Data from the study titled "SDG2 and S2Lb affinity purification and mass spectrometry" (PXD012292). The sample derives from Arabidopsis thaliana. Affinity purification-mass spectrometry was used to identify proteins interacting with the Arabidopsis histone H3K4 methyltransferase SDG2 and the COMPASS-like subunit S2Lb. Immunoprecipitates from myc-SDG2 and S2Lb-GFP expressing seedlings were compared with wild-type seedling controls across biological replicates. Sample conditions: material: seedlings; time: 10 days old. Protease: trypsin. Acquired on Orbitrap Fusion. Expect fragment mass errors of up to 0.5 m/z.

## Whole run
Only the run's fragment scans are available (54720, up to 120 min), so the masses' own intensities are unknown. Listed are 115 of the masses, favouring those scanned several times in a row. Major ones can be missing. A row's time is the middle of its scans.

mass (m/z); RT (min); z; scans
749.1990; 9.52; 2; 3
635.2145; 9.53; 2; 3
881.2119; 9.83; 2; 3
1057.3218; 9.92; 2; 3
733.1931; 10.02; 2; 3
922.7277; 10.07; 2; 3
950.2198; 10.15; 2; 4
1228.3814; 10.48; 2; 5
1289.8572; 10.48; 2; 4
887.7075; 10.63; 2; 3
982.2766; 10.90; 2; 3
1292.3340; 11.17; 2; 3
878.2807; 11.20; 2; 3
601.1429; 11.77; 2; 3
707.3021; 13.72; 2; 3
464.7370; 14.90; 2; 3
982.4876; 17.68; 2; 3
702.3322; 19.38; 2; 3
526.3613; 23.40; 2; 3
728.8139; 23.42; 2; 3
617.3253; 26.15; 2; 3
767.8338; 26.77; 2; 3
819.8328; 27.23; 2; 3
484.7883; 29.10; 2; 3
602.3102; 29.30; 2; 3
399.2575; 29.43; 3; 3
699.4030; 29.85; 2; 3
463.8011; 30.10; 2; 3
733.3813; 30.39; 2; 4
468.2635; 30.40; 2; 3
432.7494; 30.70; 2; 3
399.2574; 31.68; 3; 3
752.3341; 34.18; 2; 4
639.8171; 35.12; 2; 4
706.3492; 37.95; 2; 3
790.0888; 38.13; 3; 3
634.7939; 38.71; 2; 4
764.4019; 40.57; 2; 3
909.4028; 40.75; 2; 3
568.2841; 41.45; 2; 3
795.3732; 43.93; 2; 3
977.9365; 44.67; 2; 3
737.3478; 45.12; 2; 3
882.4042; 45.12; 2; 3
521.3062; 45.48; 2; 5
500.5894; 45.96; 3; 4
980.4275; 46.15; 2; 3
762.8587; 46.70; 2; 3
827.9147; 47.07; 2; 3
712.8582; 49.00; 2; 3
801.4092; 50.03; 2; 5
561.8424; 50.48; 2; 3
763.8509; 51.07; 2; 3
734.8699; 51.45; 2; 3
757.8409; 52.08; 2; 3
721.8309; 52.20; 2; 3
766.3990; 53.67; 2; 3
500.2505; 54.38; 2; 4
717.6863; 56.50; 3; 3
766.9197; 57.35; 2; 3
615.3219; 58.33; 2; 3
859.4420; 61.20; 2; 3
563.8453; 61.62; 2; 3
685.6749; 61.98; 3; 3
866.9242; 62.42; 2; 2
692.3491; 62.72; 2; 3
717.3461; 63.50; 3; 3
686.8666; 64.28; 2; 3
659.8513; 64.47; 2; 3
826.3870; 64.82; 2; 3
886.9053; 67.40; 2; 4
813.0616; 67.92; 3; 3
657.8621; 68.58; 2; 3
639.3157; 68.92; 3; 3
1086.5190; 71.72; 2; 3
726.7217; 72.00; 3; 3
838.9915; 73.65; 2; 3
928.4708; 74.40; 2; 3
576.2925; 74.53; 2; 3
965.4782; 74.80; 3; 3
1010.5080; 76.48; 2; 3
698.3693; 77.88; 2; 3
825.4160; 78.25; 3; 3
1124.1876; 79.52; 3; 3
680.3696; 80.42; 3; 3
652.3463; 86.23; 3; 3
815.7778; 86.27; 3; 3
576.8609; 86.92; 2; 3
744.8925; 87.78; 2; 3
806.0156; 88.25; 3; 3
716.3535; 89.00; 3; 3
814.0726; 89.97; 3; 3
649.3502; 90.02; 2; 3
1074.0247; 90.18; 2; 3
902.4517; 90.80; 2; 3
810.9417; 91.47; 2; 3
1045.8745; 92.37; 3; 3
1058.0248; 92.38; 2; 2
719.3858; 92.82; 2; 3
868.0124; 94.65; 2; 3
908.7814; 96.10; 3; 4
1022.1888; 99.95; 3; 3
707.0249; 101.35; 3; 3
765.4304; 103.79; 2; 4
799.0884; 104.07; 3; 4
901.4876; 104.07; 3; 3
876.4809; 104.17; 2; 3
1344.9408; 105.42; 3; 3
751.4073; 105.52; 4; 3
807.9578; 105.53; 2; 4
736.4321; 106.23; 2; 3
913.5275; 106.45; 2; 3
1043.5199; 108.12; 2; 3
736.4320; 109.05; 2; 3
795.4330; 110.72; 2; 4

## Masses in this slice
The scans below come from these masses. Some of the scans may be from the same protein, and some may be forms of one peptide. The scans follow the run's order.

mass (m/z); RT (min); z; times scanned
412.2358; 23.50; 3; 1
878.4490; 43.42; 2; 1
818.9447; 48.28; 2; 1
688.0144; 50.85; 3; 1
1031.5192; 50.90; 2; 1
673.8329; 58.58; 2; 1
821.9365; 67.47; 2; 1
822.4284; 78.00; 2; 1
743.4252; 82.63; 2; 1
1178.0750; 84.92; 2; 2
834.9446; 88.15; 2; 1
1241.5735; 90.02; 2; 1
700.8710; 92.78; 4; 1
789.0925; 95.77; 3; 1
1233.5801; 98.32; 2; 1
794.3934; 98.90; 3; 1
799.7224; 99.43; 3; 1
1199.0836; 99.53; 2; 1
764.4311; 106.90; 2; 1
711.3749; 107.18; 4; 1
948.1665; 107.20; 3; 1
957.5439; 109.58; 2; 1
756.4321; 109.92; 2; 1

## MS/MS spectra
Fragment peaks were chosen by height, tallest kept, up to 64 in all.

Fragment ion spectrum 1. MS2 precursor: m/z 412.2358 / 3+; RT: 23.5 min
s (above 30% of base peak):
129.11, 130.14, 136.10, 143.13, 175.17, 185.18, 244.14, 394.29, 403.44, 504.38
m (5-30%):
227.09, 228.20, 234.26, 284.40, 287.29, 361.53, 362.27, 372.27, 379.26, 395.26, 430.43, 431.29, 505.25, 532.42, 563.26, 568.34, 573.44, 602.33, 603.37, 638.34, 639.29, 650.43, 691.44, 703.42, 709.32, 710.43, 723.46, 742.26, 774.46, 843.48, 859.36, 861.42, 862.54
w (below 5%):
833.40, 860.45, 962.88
Candidates, best first: no peptide assigned

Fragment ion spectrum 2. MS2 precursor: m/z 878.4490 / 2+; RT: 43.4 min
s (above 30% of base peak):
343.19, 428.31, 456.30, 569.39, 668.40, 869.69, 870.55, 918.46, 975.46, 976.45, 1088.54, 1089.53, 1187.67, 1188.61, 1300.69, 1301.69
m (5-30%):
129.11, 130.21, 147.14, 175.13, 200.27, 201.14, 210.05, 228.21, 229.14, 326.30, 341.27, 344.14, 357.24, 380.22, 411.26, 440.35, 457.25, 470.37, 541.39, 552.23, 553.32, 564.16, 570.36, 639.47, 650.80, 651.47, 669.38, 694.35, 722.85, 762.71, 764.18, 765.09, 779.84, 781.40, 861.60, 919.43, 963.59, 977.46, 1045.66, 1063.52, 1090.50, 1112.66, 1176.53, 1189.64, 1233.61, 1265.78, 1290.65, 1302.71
Candidates, best first: {"VENILVIGHSC[+57.0215]C[+57.0215]GGIK": 0.99}
From: Beta carbonic anhydrase 4 (BCA4, Q94CE4) (or a close relative)
Fragment matches: 129.11 y1-18 | 147.14 y1 | 229.14 b2 | 343.19 b3 | 357.24 y4-17 | 428.31 a4 | 456.30 b4 | 457.25 b4 isotope | 541.39 a5 | 569.39 b5 | 570.36 b5 isotope | 650.80 y12^2 | 651.47 b6-17 | 668.40 b6 | 669.38 b6 isotope | 694.35 y6 | 781.40 y7 | 869.69 p-18^2 | 918.46 y8 | 919.43 y8 isotope | 975.46 y9 | 976.45 y9 isotope | 1045.66 b10-17 | 1088.54 y10 | 1089.53 y10 isotope | 1187.67 y11 | 1188.61 y11 isotope | 1300.69 y12 | 1301.69 y12 isotope

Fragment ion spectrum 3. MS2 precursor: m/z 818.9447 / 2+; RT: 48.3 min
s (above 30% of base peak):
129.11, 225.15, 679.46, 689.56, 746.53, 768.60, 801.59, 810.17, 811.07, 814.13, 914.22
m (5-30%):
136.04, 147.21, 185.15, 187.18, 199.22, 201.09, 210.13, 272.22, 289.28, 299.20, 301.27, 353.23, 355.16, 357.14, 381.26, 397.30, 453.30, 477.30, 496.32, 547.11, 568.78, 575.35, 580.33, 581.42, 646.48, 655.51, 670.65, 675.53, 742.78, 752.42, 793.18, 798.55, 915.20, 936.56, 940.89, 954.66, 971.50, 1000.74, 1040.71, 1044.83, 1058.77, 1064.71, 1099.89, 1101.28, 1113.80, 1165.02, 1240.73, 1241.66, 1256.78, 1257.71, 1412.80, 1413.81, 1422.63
Candidates, best first: {"HSGVGAAVEYAVVHLK": 0.99}
From: Beta carbonic anhydrase 4 (BCA4, Q94CE4)
Fragment matches: 129.11 y1-18 | 136.04 immonium Y | 147.21 y1 | 225.15 b2 | 353.23 a4 | 381.26 b4 | 397.30 y3 | 496.32 y4 | 580.33 b7 | 679.46 b8 | 689.56 b14^2 | 810.17 p-18^2 | 971.50 b10 | 1240.73 b13 | 1256.78 y12 | 1257.71 y12 isotope | 1412.80 y14 | 1413.81 y14 isotope

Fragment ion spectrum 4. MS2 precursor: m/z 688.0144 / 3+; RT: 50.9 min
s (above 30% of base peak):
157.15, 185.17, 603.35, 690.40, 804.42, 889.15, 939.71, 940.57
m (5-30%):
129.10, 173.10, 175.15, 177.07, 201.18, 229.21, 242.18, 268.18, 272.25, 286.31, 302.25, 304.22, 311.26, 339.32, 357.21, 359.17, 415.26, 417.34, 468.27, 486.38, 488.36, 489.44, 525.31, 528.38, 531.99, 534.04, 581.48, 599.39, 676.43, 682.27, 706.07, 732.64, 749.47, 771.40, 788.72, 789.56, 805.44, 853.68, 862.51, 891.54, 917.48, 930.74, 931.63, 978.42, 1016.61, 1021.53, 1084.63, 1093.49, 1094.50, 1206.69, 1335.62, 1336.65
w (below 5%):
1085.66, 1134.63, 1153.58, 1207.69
Candidates, best first: {"ALTAELKELDSSNSDAIER": 0.99}
From: Beta carbonic anhydrase 4 (BCA4, Q94CE4)
Fragment matches: 157.15 a2 or y1-18 | 175.15 y1 | 185.17 b2 | 268.18 b3-18 | 286.31 b3 | 302.25 y5^2 | 304.22 y2 | 339.32 b4-18 | 357.21 b4 | 417.34 y3 | 468.27 b5-18 | 486.38 b5 | 488.36 y4 | 489.44 y4 isotope | 534.04 b10-18^2 | 599.39 b6 | 603.35 y5 | 682.27 p-18^3 | 690.40 y6 | 732.64 y13^2 | 804.42 y7 | 805.44 y7 isotope | 853.68 y15^2 | 889.15 y16^2 | 891.54 y8 | 939.71 y17^2 | 978.42 y9 | 1084.63 b10 | 1085.66 b10 isotope | 1093.49 y10 | 1094.50 y10 isotope | 1153.58 b11-18 | 1206.69 y11 | 1207.69 y11 isotope | 1335.62 y12 | 1336.65 y12 isotope

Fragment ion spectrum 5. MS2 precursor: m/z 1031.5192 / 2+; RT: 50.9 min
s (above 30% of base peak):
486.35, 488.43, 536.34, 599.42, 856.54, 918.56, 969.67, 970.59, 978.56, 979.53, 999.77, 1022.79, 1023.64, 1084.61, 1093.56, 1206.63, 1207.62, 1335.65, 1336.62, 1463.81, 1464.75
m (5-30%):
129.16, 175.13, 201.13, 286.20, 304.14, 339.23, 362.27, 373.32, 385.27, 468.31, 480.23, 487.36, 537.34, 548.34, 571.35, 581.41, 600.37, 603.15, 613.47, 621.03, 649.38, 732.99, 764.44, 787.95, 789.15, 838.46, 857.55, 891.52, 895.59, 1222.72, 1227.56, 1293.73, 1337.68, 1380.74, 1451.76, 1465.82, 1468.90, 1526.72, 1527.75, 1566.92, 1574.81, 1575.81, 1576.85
Same neutral mass as scan 4, at another charge and at about the same time. Recurring here: that scan's y1, y2, y4, y8, y9, y10, y11 and y12.
Candidates, best first: {"ALTAELKELDSSNSDAIER": 0.99}
From: Beta carbonic anhydrase 4 (BCA4, Q94CE4)
Fragment matches: 175.13 y1 | 286.20 b3 or y2-18 | 304.14 y2 | 339.23 b4-18 | 468.31 b5-18 | 486.35 b5 | 487.36 b5 isotope | 488.43 y4 | 571.35 a6 | 581.41 b6-18 | 599.42 b6 | 600.37 b6 isotope | 787.95 b15^2 | 789.15 y14^2 | 838.46 b8-18 | 856.54 b8 | 857.55 b8 isotope | 891.52 y8 | 969.67 b9 | 978.56 y9 | 979.53 y9 isotope | 1022.79 p-18^2 | 1084.61 b10 | 1093.56 y10 | 1206.63 y11 | 1207.62 y11 isotope | 1335.65 y12 | 1336.62 y12 isotope | 1463.81 y13 | 1464.75 y13 isotope | 1574.81 b15 | 1575.81 b15 isotope | 1576.85 y14

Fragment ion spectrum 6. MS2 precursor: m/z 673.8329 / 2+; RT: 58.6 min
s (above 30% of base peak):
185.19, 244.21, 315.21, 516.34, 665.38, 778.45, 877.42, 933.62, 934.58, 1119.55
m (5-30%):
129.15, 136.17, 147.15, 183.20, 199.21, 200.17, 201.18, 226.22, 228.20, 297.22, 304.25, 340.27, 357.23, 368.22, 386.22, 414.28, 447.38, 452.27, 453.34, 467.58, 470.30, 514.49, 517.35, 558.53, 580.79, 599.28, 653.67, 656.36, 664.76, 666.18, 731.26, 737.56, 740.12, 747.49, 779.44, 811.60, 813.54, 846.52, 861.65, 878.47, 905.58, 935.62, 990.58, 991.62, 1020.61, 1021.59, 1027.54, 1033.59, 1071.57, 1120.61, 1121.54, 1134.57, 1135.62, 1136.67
Candidates, best first: {"QVEIVFDPDER": 0.99}
From: 4-diphosphocytidyl-2-C-methyl-D-erythritol kinase, chloroplastic (ISPE, O81014)
Fragment matches: 200.17 a2 | 228.20 b2 | 304.25 y2 | 340.27 b3-17 | 357.23 b3 | 452.27 b4-18 | 453.34 b4-17 | 470.30 b4 | 516.34 y4 | 517.35 y4 isotope | 664.76 p-18^2 | 778.45 y6 | 779.44 y6 isotope | 813.54 b7-18 | 877.42 y7 | 878.47 y7 isotope | 990.58 y8 | 1119.55 y9 | 1120.61 y9 isotope

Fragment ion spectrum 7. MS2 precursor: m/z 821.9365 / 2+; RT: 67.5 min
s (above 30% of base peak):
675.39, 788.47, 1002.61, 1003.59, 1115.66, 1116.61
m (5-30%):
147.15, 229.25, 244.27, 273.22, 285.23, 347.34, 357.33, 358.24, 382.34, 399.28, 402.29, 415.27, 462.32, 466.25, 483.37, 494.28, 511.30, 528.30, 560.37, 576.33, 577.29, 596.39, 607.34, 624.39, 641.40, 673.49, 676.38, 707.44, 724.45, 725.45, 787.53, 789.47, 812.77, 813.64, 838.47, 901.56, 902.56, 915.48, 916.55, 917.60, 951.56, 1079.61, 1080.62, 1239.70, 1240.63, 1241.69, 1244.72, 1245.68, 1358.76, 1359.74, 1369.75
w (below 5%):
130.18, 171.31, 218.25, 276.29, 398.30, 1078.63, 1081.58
Candidates, best first: {"IGNNEITILVNDAEK": 0.99}
From: ATP synthase epsilon chain, chloroplastic (atpE, P09468)
Fragment matches: 130.18 y1-17 | 147.15 y1 | 171.31 b2 | 276.29 y2 | 285.23 b3 | 347.34 y3 | 382.34 b4-17 | 399.28 b4 | 462.32 y4 | 511.30 b5-17 | 528.30 b5 | 576.33 y5 | 577.29 y5 isotope | 624.39 b6-17 | 641.40 b6 | 675.39 y6 | 676.38 y6 isotope | 724.45 b7-18 | 788.47 y7 | 789.47 y7 isotope | 812.77 p-18^2 | 838.47 b8-17 | 901.56 y8 | 902.56 y8 isotope | 951.56 b9-17 | 1002.61 y9 | 1003.59 y9 isotope | 1115.66 y10 | 1116.61 y10 isotope | 1244.72 y11 | 1245.68 y11 isotope | 1358.76 y12 | 1359.74 y12 isotope

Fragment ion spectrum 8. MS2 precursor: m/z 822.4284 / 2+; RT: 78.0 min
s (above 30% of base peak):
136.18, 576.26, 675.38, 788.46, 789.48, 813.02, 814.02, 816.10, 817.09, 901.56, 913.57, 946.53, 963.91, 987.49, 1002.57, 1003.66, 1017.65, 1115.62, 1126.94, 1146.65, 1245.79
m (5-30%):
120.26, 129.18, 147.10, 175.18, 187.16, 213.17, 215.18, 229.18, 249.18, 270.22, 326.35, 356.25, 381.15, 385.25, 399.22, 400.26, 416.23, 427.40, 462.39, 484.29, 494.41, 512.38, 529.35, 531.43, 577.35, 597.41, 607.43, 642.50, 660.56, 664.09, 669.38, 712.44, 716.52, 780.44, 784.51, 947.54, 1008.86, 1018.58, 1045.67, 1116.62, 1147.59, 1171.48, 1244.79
Against scan 7, the neutral mass is about 0.98 Da heavier. Recurring here: scan 7's y1, y5, y6, y7, y8, y9, y10 and y11.
Candidates, best first: {"IGN[+0.9840]NEITILVNDAEK": 0.65, "IGNN[+0.9840]EITILVNDAEK": 0.25}
From: ATP synthase epsilon chain, chloroplastic (atpE, P09468)
Fragment matches (first sequence): 129.18 y1-18 | 147.10 y1 | 529.35 b5 | 576.26 y5 | 675.38 y6 | 788.46 y7 | 901.56 y8 | 1002.57 y9 | 1003.66 y9 isotope | 1115.62 y10 | 1116.62 y10 isotope | 1244.79 y11

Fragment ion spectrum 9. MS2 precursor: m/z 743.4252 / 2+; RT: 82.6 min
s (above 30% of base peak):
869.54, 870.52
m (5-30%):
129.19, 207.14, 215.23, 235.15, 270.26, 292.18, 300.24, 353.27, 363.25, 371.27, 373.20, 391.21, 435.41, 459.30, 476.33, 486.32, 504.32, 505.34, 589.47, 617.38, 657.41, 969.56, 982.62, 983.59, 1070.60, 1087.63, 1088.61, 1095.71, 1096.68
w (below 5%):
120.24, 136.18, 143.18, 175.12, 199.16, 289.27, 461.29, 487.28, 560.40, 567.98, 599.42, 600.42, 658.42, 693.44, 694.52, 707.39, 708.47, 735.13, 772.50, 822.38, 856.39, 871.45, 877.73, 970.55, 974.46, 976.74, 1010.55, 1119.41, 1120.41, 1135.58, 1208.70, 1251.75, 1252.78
Candidates, best first: {"SFGVLIPDQGIALR": 0.99}
From: 2-Cys peroxiredoxin BAS1-like, chloroplastic (At5g06290, Q9C5R8)
Fragment matches: 120.24 immonium F | 175.12 y1 | 207.14 a2 | 235.15 b2 | 270.26 y2-18 | 292.18 b3 | 363.25 a4 | 373.20 b4-18 | 391.21 b4 | 435.41 y8^2 | 476.33 a5 | 486.32 b5-18 | 504.32 b5 | 505.34 b5 isotope | 599.42 b6-18 | 617.38 b6 | 657.41 y6 | 658.42 y6 isotope | 772.50 y7 | 869.54 y8 | 870.52 y8 isotope | 982.62 y9 | 983.59 y9 isotope | 1095.71 y10 | 1096.68 y10 isotope | 1251.75 y12 | 1252.78 y12 isotope

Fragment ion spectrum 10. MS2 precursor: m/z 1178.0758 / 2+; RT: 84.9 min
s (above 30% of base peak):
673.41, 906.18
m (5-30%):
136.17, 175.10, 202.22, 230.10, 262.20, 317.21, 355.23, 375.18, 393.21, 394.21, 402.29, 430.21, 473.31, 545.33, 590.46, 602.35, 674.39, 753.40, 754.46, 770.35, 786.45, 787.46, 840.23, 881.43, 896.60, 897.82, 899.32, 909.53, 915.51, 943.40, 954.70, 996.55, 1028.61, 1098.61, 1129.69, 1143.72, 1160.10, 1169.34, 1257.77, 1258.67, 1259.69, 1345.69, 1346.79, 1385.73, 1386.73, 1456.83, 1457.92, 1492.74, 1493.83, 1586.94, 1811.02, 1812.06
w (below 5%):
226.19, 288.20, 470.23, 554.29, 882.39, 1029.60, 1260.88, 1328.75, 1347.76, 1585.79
Candidates, best first: {"NSDIDPQEAQQTLEIAEANLR": 0.99}
From: ATP synthase epsilon chain, chloroplastic (atpE, P09468)
Fragment matches: 175.10 y1 | 202.22 b2 | 288.20 y2 | 317.21 b3 | 402.29 y3 | 430.21 b4 | 473.31 y4 | 545.33 b5 | 602.35 y5 | 673.41 y6 | 674.39 y6 isotope | 753.40 b7-17 | 754.46 b7-17 isotope | 770.35 b7 | 786.45 y7 | 881.43 b8-18 | 899.32 b8 | 906.18 y16^2 | 915.51 y8 | 954.70 y17-18^2 | 1028.61 y9 | 1029.60 y9 isotope | 1098.61 b10 | 1129.69 y10 | 1169.34 p-18^2 | 1257.77 y11 | 1385.73 y12 | 1386.73 y12 isotope | 1456.83 y13 | 1457.92 y13 isotope | 1585.79 y14 | 1586.94 y14 isotope | 1811.02 y16 | 1812.06 y16 isotope

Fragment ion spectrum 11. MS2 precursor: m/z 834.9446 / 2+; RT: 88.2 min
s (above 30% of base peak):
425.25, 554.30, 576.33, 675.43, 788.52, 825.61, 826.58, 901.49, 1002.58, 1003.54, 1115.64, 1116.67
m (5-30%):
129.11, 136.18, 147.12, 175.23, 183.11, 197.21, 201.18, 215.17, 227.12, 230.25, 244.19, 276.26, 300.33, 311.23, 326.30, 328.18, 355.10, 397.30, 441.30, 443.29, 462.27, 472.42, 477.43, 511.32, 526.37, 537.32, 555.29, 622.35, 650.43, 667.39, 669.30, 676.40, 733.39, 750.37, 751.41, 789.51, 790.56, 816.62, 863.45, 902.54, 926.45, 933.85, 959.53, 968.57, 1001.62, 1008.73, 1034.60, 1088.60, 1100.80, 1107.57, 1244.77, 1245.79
Relative to scan 7, the neutral mass is about 26.02 Da heavier. Shared peaks include that scan's y4, y5, y6, y7, y8, y9, y10 and y11. Moved by the same mass: that scan's b2 to 197.21, b3 to 311.23, b4 to 425.25, b5 to 554.30, b6 to 667.39.
Candidates, best first: {"[+26.0157]-IGNNEITILVNDAEK": 0.75, "something unlisted": 0.25}
From: ATP synthase epsilon chain, chloroplastic (atpE, P09468), if the peptide is right
Fragment matches: 129.11 y1-18 | 147.12 y1 | 197.21 b2 | 276.26 y2 | 311.23 b3 | 397.30 a4 | 425.25 b4 | 462.27 y4 | 526.37 a5 | 537.32 b5-17 | 554.30 b5 | 555.29 b5 isotope | 576.33 y5 | 650.43 b6-17 | 667.39 b6 | 675.43 y6 | 676.40 y6 isotope | 750.37 b7-18 | 788.52 y7 | 789.51 y7 isotope | 825.61 p-18^2 | 863.45 b8-18 | 901.49 y8 | 902.54 y8 isotope | 1002.58 y9 | 1003.54 y9 isotope | 1115.64 y10 | 1116.67 y10 isotope | 1244.77 y11 | 1245.79 y11 isotope

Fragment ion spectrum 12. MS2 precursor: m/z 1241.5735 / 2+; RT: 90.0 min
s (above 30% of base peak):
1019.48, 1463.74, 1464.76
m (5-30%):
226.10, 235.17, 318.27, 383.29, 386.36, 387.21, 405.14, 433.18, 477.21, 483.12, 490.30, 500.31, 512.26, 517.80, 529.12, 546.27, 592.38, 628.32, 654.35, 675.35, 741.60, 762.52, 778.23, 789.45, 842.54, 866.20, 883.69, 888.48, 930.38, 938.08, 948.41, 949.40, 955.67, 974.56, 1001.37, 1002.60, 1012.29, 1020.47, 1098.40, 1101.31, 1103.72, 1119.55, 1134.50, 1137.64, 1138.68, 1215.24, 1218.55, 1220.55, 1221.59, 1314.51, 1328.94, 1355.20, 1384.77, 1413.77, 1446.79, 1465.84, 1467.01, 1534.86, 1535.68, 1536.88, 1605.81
Candidates, best first: {"GLM[+15.9949]SIEDDAAPTQSDFIENWVK": 0.90}
From: Beta carbonic anhydrase 4 (BCA4, Q94CE4)
Fragment matches: 318.27 b3 | 387.21 b4-18 | 405.14 b4 | 490.30 a5 | 500.31 b5-18 | 546.27 y4 | 675.35 y5 | 930.38 b9-18 | 948.41 b9 | 1001.37 b10-18 | 1019.48 b10 | 1020.47 b10 isotope | 1119.55 y9-18 | 1137.64 y9 | 1446.79 y12-17 | 1463.74 y12 | 1464.76 y12 isotope | 1534.86 y13 | 1535.68 y13 isotope | 1605.81 y14

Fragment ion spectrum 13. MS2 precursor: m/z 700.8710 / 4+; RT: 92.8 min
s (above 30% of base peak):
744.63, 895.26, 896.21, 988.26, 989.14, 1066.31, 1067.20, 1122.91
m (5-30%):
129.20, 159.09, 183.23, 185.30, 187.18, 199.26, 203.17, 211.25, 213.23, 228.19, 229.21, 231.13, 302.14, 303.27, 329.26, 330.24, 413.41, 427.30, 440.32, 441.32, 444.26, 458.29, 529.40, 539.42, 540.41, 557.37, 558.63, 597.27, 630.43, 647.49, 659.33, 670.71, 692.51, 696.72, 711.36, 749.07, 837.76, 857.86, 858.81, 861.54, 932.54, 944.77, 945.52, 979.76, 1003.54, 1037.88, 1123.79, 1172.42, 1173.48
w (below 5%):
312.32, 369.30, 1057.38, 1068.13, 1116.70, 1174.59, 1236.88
Candidates, best first: {"LNTEVLGVSVDSVFSHLAWVQTDRK": 0.99}
From: 2-Cys peroxiredoxin BAS1-like, chloroplastic (At5g06290, Q9C5R8) (or a close relative)
Fragment matches: 129.20 y1-18 | 159.09 immonium W | 211.25 b2-17 | 228.19 b2 | 329.26 b3 | 440.32 b4-18 | 458.29 b4 | 539.42 b5-18 | 557.37 b5 | 597.27 y15^3 | 630.43 y5-17 or y16^3 | 647.49 y5 | 659.33 y17^3 | 696.72 p-18^4 | 711.36 y19^3 | 744.63 y12^2 | 749.07 y20^3 | 837.76 y14^2 | 858.81 y23^3 | 895.26 y15^2 | 932.54 y7 | 944.77 y16^2 | 988.26 y17^2 | 1003.54 y8 | 1037.88 y18^2 | 1066.31 y19^2 | 1116.70 y9 | 1122.91 y20^2 | 1172.42 y21^2 | 1236.88 y22^2

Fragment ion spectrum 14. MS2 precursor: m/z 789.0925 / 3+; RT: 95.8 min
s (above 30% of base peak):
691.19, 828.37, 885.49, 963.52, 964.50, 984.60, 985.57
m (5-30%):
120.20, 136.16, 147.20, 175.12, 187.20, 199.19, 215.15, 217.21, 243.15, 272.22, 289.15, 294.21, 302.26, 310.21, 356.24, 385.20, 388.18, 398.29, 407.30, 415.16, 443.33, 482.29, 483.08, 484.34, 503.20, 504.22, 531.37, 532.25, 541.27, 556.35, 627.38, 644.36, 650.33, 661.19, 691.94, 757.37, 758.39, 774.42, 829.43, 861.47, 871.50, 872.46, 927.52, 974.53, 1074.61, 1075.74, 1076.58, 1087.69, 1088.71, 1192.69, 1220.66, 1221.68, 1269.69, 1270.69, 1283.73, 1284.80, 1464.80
Candidates, best first: {"SETPPVVEKTSKPNPFGAARPR": 0.98}
From: Eukaryotic translation initiation factor 4B1 (EIF4B1, Q9LIN5)
Fragment matches: 120.20 immonium F | 175.12 y1 | 199.19 b2-18 | 217.21 b2 | 272.22 y2 | 415.16 b4 | 482.29 y4-17 | 531.37 b15^3 | 627.38 y6 | 691.19 b13^2 | 757.37 y7-17 | 774.42 y7 | 828.37 y15^2 | 871.50 y8 | 927.52 y17^2 | 1283.73 b12 | 1284.80 b12 isotope

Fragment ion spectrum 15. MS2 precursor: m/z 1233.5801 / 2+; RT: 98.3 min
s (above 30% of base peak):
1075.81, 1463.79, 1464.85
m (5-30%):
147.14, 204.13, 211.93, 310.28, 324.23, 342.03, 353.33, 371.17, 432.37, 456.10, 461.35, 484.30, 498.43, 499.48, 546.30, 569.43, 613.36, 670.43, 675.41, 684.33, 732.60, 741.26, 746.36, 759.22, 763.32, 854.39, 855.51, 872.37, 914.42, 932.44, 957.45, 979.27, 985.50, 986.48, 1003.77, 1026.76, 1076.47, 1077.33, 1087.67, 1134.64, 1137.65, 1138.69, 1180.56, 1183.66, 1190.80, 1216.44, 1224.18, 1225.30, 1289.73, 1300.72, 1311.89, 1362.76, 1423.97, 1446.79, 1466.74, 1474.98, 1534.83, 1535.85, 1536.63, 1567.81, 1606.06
Against scan 12, the neutral mass is about 15.99 Da lighter. The peaks in common include that scan's y4, y5, y9, y12 and y13. Shifted by that mass: that scan's b9 to 932.44.
Candidates, best first: {"GLMSIEDDAAPTQSDFIENWVK": 0.90}
From: Beta carbonic anhydrase 4 (BCA4, Q94CE4)
Fragment matches: 147.14 y1 | 371.17 b4-18 | 432.37 y3 | 484.30 b5-18 | 546.30 y4 | 613.36 b6-18 | 675.41 y5 | 732.60 y12^2 | 746.36 b7 | 914.42 b9-18 | 932.44 b9 | 985.50 b10-18 | 1137.65 y9 | 1138.69 y9 isotope | 1183.66 b12-18 | 1446.79 y12-17 | 1463.79 y12 | 1464.85 y12 isotope | 1534.83 y13 | 1535.85 y13 isotope

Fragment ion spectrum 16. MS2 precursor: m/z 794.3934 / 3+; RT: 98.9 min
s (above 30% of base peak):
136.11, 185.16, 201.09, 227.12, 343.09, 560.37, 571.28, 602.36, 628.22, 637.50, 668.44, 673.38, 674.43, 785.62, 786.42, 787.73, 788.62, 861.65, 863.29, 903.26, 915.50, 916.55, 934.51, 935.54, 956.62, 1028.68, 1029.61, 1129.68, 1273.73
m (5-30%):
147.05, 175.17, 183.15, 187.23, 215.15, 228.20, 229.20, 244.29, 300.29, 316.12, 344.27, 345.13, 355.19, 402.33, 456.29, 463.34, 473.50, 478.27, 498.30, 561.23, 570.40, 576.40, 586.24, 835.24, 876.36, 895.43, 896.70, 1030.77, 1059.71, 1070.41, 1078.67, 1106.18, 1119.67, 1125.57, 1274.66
Relative to scan 10, the neutral mass is about 26.02 Da heavier. Shared peaks include that scan's y1, y3, y5, y6, y7, y8, y9 and y10. Shifted by that mass: scan 10's b3 to 343.09, b5 to 571.28.
Candidates, best first: {"[+26.0157]-NSDIDPQEAQQTLEIAEANLR": 0.85, "something unlisted": 0.15}
From: ATP synthase epsilon chain, chloroplastic (atpE, P09468)
Fragment matches: 175.17 y1 | 343.09 b3 | 402.33 y3 | 456.29 b4 or y4-17 | 463.34 b8^2 | 571.28 b5 | 602.36 y5 | 668.44 b12-18^2 or b6 | 673.38 y6 | 786.42 y7 | 788.62 p-18^3 | 915.50 y8 | 1028.68 y9 | 1129.68 y10

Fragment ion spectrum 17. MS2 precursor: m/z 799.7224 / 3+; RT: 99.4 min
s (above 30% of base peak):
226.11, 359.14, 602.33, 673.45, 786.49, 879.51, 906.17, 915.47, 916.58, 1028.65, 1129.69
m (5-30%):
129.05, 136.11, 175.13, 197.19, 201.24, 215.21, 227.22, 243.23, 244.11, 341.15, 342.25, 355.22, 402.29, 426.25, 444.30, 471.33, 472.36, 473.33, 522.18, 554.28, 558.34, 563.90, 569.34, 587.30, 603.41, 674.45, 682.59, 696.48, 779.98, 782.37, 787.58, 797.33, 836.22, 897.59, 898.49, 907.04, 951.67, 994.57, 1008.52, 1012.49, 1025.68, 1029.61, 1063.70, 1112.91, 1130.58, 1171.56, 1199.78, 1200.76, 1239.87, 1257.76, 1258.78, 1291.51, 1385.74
Relative to scan 10, this peptide measures about 42.01 Da heavier. The peaks in common include scan 10's y6, y7, y8, y9, y10, y11, y12 and y16^2. Shifted by that mass: that scan's b2 to 244.11, b3 to 359.14, b4 to 472.36, b5 to 587.30.
Candidates, best first: {"[+42.0106]-NSDIDPQEAQQTLEIAEANLR": 0.85, "something unlisted": 0.15}
From: ATP synthase epsilon chain, chloroplastic (atpE, P09468)
Fragment matches: 129.05 a1 | 175.13 y1 | 226.11 b2-18 | 244.11 b2 | 341.15 b3-18 | 359.14 b3 | 402.29 y3 | 444.30 a4 | 472.36 b4 | 473.33 y4 | 569.34 b5-18 | 587.30 b5 | 602.33 y5 | 603.41 y5 isotope | 673.45 y6 | 674.45 y6 isotope | 786.49 y7 | 787.58 y7 isotope | 906.17 y16^2 | 915.47 y8 | 916.58 y8 isotope | 1012.49 b9 | 1028.65 y9 | 1029.61 y9 isotope | 1129.69 y10 | 1130.58 y10 isotope | 1257.76 y11 | 1258.78 y11 isotope | 1385.74 y12

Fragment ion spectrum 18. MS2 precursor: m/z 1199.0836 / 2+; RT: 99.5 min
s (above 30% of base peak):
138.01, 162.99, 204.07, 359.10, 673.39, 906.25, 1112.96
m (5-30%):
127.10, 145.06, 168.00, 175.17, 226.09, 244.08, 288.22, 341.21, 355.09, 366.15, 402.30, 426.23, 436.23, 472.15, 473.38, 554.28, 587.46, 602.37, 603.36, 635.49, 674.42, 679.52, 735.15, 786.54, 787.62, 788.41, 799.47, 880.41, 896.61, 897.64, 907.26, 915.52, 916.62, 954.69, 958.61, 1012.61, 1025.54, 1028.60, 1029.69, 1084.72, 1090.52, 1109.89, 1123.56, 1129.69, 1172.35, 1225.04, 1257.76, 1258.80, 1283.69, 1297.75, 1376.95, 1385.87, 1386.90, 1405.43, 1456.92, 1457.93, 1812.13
The same neutral mass as scan 17, at another charge and at about the same time. Recurring here: that scan's y6, y7, y8, y9, y10, y11, y12 and y16^2.
Candidates, best first: {"[+42.0106]-NSDIDPQEAQQTLEIAEANLR": 0.85, "something unlisted": 0.15}
From: ATP synthase epsilon chain, chloroplastic (atpE, P09468)
Fragment matches: 175.17 y1 | 226.09 b2-18 | 244.08 b2 | 288.22 y2 | 341.21 b3-18 | 359.10 b3 | 402.30 y3 | 472.15 b4 | 473.38 y4 | 602.37 y5 | 673.39 y6 | 674.42 y6 isotope | 786.54 y7 | 787.62 y7 isotope | 906.25 y16^2 | 915.52 y8 | 916.62 y8 isotope | 954.69 y17-18^2 | 1012.61 b9 | 1028.60 y9 | 1123.56 b10-17 | 1129.69 y10 | 1257.76 y11 | 1258.80 y11 isotope | 1385.87 y12 | 1386.90 y12 isotope | 1456.92 y13 | 1457.93 y13 isotope

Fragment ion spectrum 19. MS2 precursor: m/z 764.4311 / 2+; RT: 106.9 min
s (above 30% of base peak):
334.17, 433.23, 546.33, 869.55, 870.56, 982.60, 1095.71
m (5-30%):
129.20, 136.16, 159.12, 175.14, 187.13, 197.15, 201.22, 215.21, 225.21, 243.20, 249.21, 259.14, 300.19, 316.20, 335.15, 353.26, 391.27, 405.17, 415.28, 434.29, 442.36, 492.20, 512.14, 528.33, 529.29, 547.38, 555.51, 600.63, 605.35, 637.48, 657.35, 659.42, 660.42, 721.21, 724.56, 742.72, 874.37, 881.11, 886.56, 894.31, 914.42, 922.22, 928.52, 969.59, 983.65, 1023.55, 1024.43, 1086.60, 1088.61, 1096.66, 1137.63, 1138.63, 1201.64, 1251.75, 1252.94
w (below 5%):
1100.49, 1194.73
Relative to scan 9, the neutral mass is about 42.01 Da heavier. Shared peaks include that scan's y1, y6, y8, y9, y10 and y12. Shifted by that mass: scan 9's b3 to 334.17, b4 to 433.23, b5 to 546.33, b6 to 659.42.
Candidates, best first: {"[+42.0106]-SFGVLIPDQGIALR": 0.85, "something unlisted": 0.15}
From: 2-Cys peroxiredoxin BAS1-like, chloroplastic (At5g06290, Q9C5R8)
Fragment matches: 175.14 y1 | 249.21 a2 | 259.14 b2-18 | 316.20 b3-18 | 334.17 b3 | 405.17 a4 | 415.28 b4-18 | 433.23 b4 | 434.29 b4 isotope | 528.33 b5-18 | 546.33 b5 | 547.38 b5 isotope | 657.35 y6 | 659.42 b6 | 660.42 b6 isotope | 869.55 y8 | 870.56 y8 isotope | 982.60 y9 | 983.65 y9 isotope | 1095.71 y10 | 1096.66 y10 isotope | 1194.73 y11 | 1251.75 y12 | 1252.94 y12 isotope

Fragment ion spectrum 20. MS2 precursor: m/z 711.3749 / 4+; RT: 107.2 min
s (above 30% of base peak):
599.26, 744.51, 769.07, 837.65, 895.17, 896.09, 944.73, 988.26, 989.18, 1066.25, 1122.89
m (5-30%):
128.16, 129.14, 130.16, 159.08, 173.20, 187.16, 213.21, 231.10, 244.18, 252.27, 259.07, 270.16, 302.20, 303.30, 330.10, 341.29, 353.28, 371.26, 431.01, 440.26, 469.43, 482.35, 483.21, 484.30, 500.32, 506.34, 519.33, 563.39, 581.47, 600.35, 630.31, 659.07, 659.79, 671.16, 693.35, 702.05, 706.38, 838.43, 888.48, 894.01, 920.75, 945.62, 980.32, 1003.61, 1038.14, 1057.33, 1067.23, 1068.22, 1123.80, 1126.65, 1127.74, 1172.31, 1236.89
Compared with scan 13, this peptide measures about 42.02 Da heavier. Shared peaks include that scan's y15^2, y16^2, y17^2, y17^3, y19^2, y20^2, y21^2 and y22^2. Shifted by that mass: scan 13's b2 to 270.16, b3 to 371.26, b4 to 500.32, b5 to 599.26.
Candidates, best first: {"[+42.0106]-LNTEVLGVSVDSVFSHLAWVQTDRK": 0.80, "something unlisted": 0.20}
From: 2-Cys peroxiredoxin BAS1-like, chloroplastic (At5g06290, Q9C5R8) (or a close relative), if the peptide is right
Fragment matches: 128.16 a1 | 159.08 immonium W | 270.16 b2 | 303.30 y2 | 353.28 b3-18 | 371.26 b3 | 500.32 b4 | 519.33 y4 | 599.26 b5 | 600.35 b5 isotope | 630.31 y5-17 or y16^3 | 659.07 y17^3 | 744.51 y12^2 | 837.65 y14^2 | 895.17 y15^2 | 920.75 b17^2 | 944.73 y16^2 | 988.26 y17^2 | 1003.61 y8 | 1066.25 y19^2 | 1122.89 y20^2 | 1172.31 y21^2 | 1236.89 y22^2

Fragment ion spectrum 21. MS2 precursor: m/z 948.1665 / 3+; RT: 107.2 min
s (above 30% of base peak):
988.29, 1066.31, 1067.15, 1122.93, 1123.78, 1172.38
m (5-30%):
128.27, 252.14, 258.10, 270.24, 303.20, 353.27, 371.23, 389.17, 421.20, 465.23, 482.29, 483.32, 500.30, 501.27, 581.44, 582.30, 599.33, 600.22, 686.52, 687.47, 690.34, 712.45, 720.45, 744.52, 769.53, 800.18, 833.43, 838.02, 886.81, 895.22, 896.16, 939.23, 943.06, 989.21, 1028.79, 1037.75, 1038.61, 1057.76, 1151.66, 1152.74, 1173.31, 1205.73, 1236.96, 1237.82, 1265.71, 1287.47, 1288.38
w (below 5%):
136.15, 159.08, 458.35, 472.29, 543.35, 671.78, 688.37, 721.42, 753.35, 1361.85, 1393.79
Candidates, best first: {"[+42.0106]-LNTEVLGVSVDSVFSHLAWVQTDRK": 0.25, "something unlisted": 0.75}
From: 2-Cys peroxiredoxin BAS1-like, chloroplastic (At5g06290, Q9C5R8) (or a close relative), if the peptide is right
Fragment matches: 128.27 a1 | 159.08 immonium W | 252.14 b2-18 | 270.24 b2 | 303.20 y2 | 353.27 b3-18 | 371.23 b3 | 472.29 a4 | 482.29 b4-18 | 500.30 b4 | 581.44 b5-18 | 599.33 b5 | 600.22 b5 isotope | 712.45 b6 | 744.52 y12^2 | 769.53 b7 | 895.22 y15^2 | 988.29 y17^2 | 1037.75 y18^2 | 1066.31 y19^2 | 1122.93 y20^2 | 1151.66 b11-18 | 1152.74 b11-17 | 1172.38 y21^2 | 1236.96 y22^2 | 1287.47 y23^2

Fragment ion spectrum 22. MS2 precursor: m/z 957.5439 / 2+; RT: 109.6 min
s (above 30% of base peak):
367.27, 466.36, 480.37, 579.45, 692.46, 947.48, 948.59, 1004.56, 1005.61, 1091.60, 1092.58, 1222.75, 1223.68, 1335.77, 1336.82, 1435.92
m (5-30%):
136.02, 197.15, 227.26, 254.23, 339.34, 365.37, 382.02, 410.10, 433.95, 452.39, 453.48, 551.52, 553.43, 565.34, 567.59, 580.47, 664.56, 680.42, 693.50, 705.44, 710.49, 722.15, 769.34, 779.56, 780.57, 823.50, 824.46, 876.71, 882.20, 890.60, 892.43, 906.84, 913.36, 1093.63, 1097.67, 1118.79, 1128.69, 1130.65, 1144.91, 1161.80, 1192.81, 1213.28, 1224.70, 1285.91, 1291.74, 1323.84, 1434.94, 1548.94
Candidates, best first: {"GPVILVLMSGGPIDVTFAK": 0.99}
From: Beta-D-xylosidase 1 (BXL1, Q9FGY1)
Fragment matches: 254.23 b3 | 339.34 a4 | 365.37 y3 | 367.27 b4 | 452.39 a5 | 466.36 y4 | 480.37 b5 | 551.52 a6 | 565.34 y5 | 579.45 b6 | 580.47 b6 isotope | 664.56 a7 | 680.42 y6 | 692.46 b7 | 693.50 b7 isotope | 823.50 b8 | 824.46 b8 isotope | 890.60 y8 | 947.48 y9 | 948.59 p-18^2 | 1004.56 y10 | 1005.61 y10 isotope | 1091.60 y11 | 1092.58 y11 isotope | 1222.75 y12 | 1223.68 y12 isotope | 1335.77 y13 | 1336.82 y13 isotope | 1434.94 y14

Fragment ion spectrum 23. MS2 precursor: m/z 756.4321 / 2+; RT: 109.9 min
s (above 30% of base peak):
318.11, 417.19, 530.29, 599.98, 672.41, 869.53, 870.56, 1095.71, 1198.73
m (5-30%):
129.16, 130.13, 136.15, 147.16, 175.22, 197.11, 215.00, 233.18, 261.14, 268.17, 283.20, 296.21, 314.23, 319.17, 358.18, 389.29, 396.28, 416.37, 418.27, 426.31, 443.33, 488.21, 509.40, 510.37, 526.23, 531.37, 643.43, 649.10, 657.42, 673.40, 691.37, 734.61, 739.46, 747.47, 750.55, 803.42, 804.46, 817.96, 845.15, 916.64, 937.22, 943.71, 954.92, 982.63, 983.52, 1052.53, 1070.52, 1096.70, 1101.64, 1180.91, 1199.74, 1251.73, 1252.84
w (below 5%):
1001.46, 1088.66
Against scan 9, the neutral mass is about 26.01 Da heavier. The peaks in common include that scan's y1, y6, y8, y9, y10 and y12. Shifted by that mass: that scan's b2 to 261.14, b3 to 318.11, b4 to 417.19, b5 to 530.29, b6 to 643.43.
Candidates, best first: {"[+26.0157]-SFGVLIPDQGIALR": 0.85, "something unlisted": 0.15}
From: 2-Cys peroxiredoxin BAS1-like, chloroplastic (At5g06290, Q9C5R8)
Fragment matches: 175.22 y1 | 233.18 a2 | 261.14 b2 | 318.11 b3 | 389.29 a4 | 417.19 b4 | 418.27 b4 isotope | 426.31 y8-18^2 | 530.29 b5 | 531.37 b5 isotope | 643.43 b6 | 657.42 y6 | 747.47 p-18^2 | 869.53 y8 | 870.56 y8 isotope | 982.63 y9 | 1095.71 y10 | 1096.70 y10 isotope | 1251.73 y12

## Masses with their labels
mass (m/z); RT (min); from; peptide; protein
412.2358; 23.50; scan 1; not assigned; -
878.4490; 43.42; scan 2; VENILVIGHSC[+57.0215]C[+57.0215]GGIK; BCA4 (or a close relative)
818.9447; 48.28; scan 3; HSGVGAAVEYAVVHLK; BCA4
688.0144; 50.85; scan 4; ALTAELKELDSSNSDAIER; BCA4
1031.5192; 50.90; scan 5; ALTAELKELDSSNSDAIER; BCA4
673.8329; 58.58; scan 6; QVEIVFDPDER; ISPE
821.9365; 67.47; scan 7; IGNNEITILVNDAEK; atpE
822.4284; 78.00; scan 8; IGN[+0.9840]NEITILVNDAEK (site uncertain); atpE
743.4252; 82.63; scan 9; SFGVLIPDQGIALR; At5g06290
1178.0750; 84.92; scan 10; NSDIDPQEAQQTLEIAEANLR; atpE
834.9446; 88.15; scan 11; [+26.0157]-IGNNEITILVNDAEK (uncertain); atpE, if the peptide is right
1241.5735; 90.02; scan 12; GLM[+15.9949]SIEDDAAPTQSDFIENWVK; BCA4
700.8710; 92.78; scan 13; LNTEVLGVSVDSVFSHLAWVQTDRK; At5g06290 (or a close relative)
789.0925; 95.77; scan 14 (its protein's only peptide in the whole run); SETPPVVEKTSKPNPFGAARPR; EIF4B1 (rests on one peptide)
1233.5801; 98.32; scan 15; GLMSIEDDAAPTQSDFIENWVK; BCA4
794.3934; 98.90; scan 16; [+26.0157]-NSDIDPQEAQQTLEIAEANLR; atpE
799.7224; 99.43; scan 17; [+42.0106]-NSDIDPQEAQQTLEIAEANLR; atpE
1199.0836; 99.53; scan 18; [+42.0106]-NSDIDPQEAQQTLEIAEANLR; atpE
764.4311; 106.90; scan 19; [+42.0106]-SFGVLIPDQGIALR; At5g06290
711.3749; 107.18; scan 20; [+42.0106]-LNTEVLGVSVDSVFSHLAWVQTDRK (uncertain); At5g06290 (or a close relative), if the peptide is right
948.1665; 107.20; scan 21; [+42.0106]-LNTEVLGVSVDSVFSHLAWVQTDRK (only a guess); At5g06290 (or a close relative), if the peptide is right
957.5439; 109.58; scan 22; GPVILVLMSGGPIDVTFAK; BXL1
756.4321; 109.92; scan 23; [+26.0157]-SFGVLIPDQGIALR; At5g06290

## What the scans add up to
- Scans 2, 3, 4, 5, 12 and 15: 4 peptides of Beta carbonic anhydrase 4 (BCA4, Q94CE4). These scans cover residues 55-73 and 145-198 of its 280 residues. 1 of the peptides could also come from a close relative.
- Scans 7, 8, 10, 16, 17 and 18: 2 peptides of ATP synthase epsilon chain, chloroplastic (atpE, P09468). These scans cover residues 69-104 of its 132 residues. Scan 11 may belong here too.
- Scans 9, 13, 19 and 23: 2 peptides of 2-Cys peroxiredoxin BAS1-like, chloroplastic (At5g06290, Q9C5R8). These scans cover residues 143-167 and 189-202 of its 273 residues. 1 of the peptides could also come from a close relative. Scans 20 and 21 may belong here too.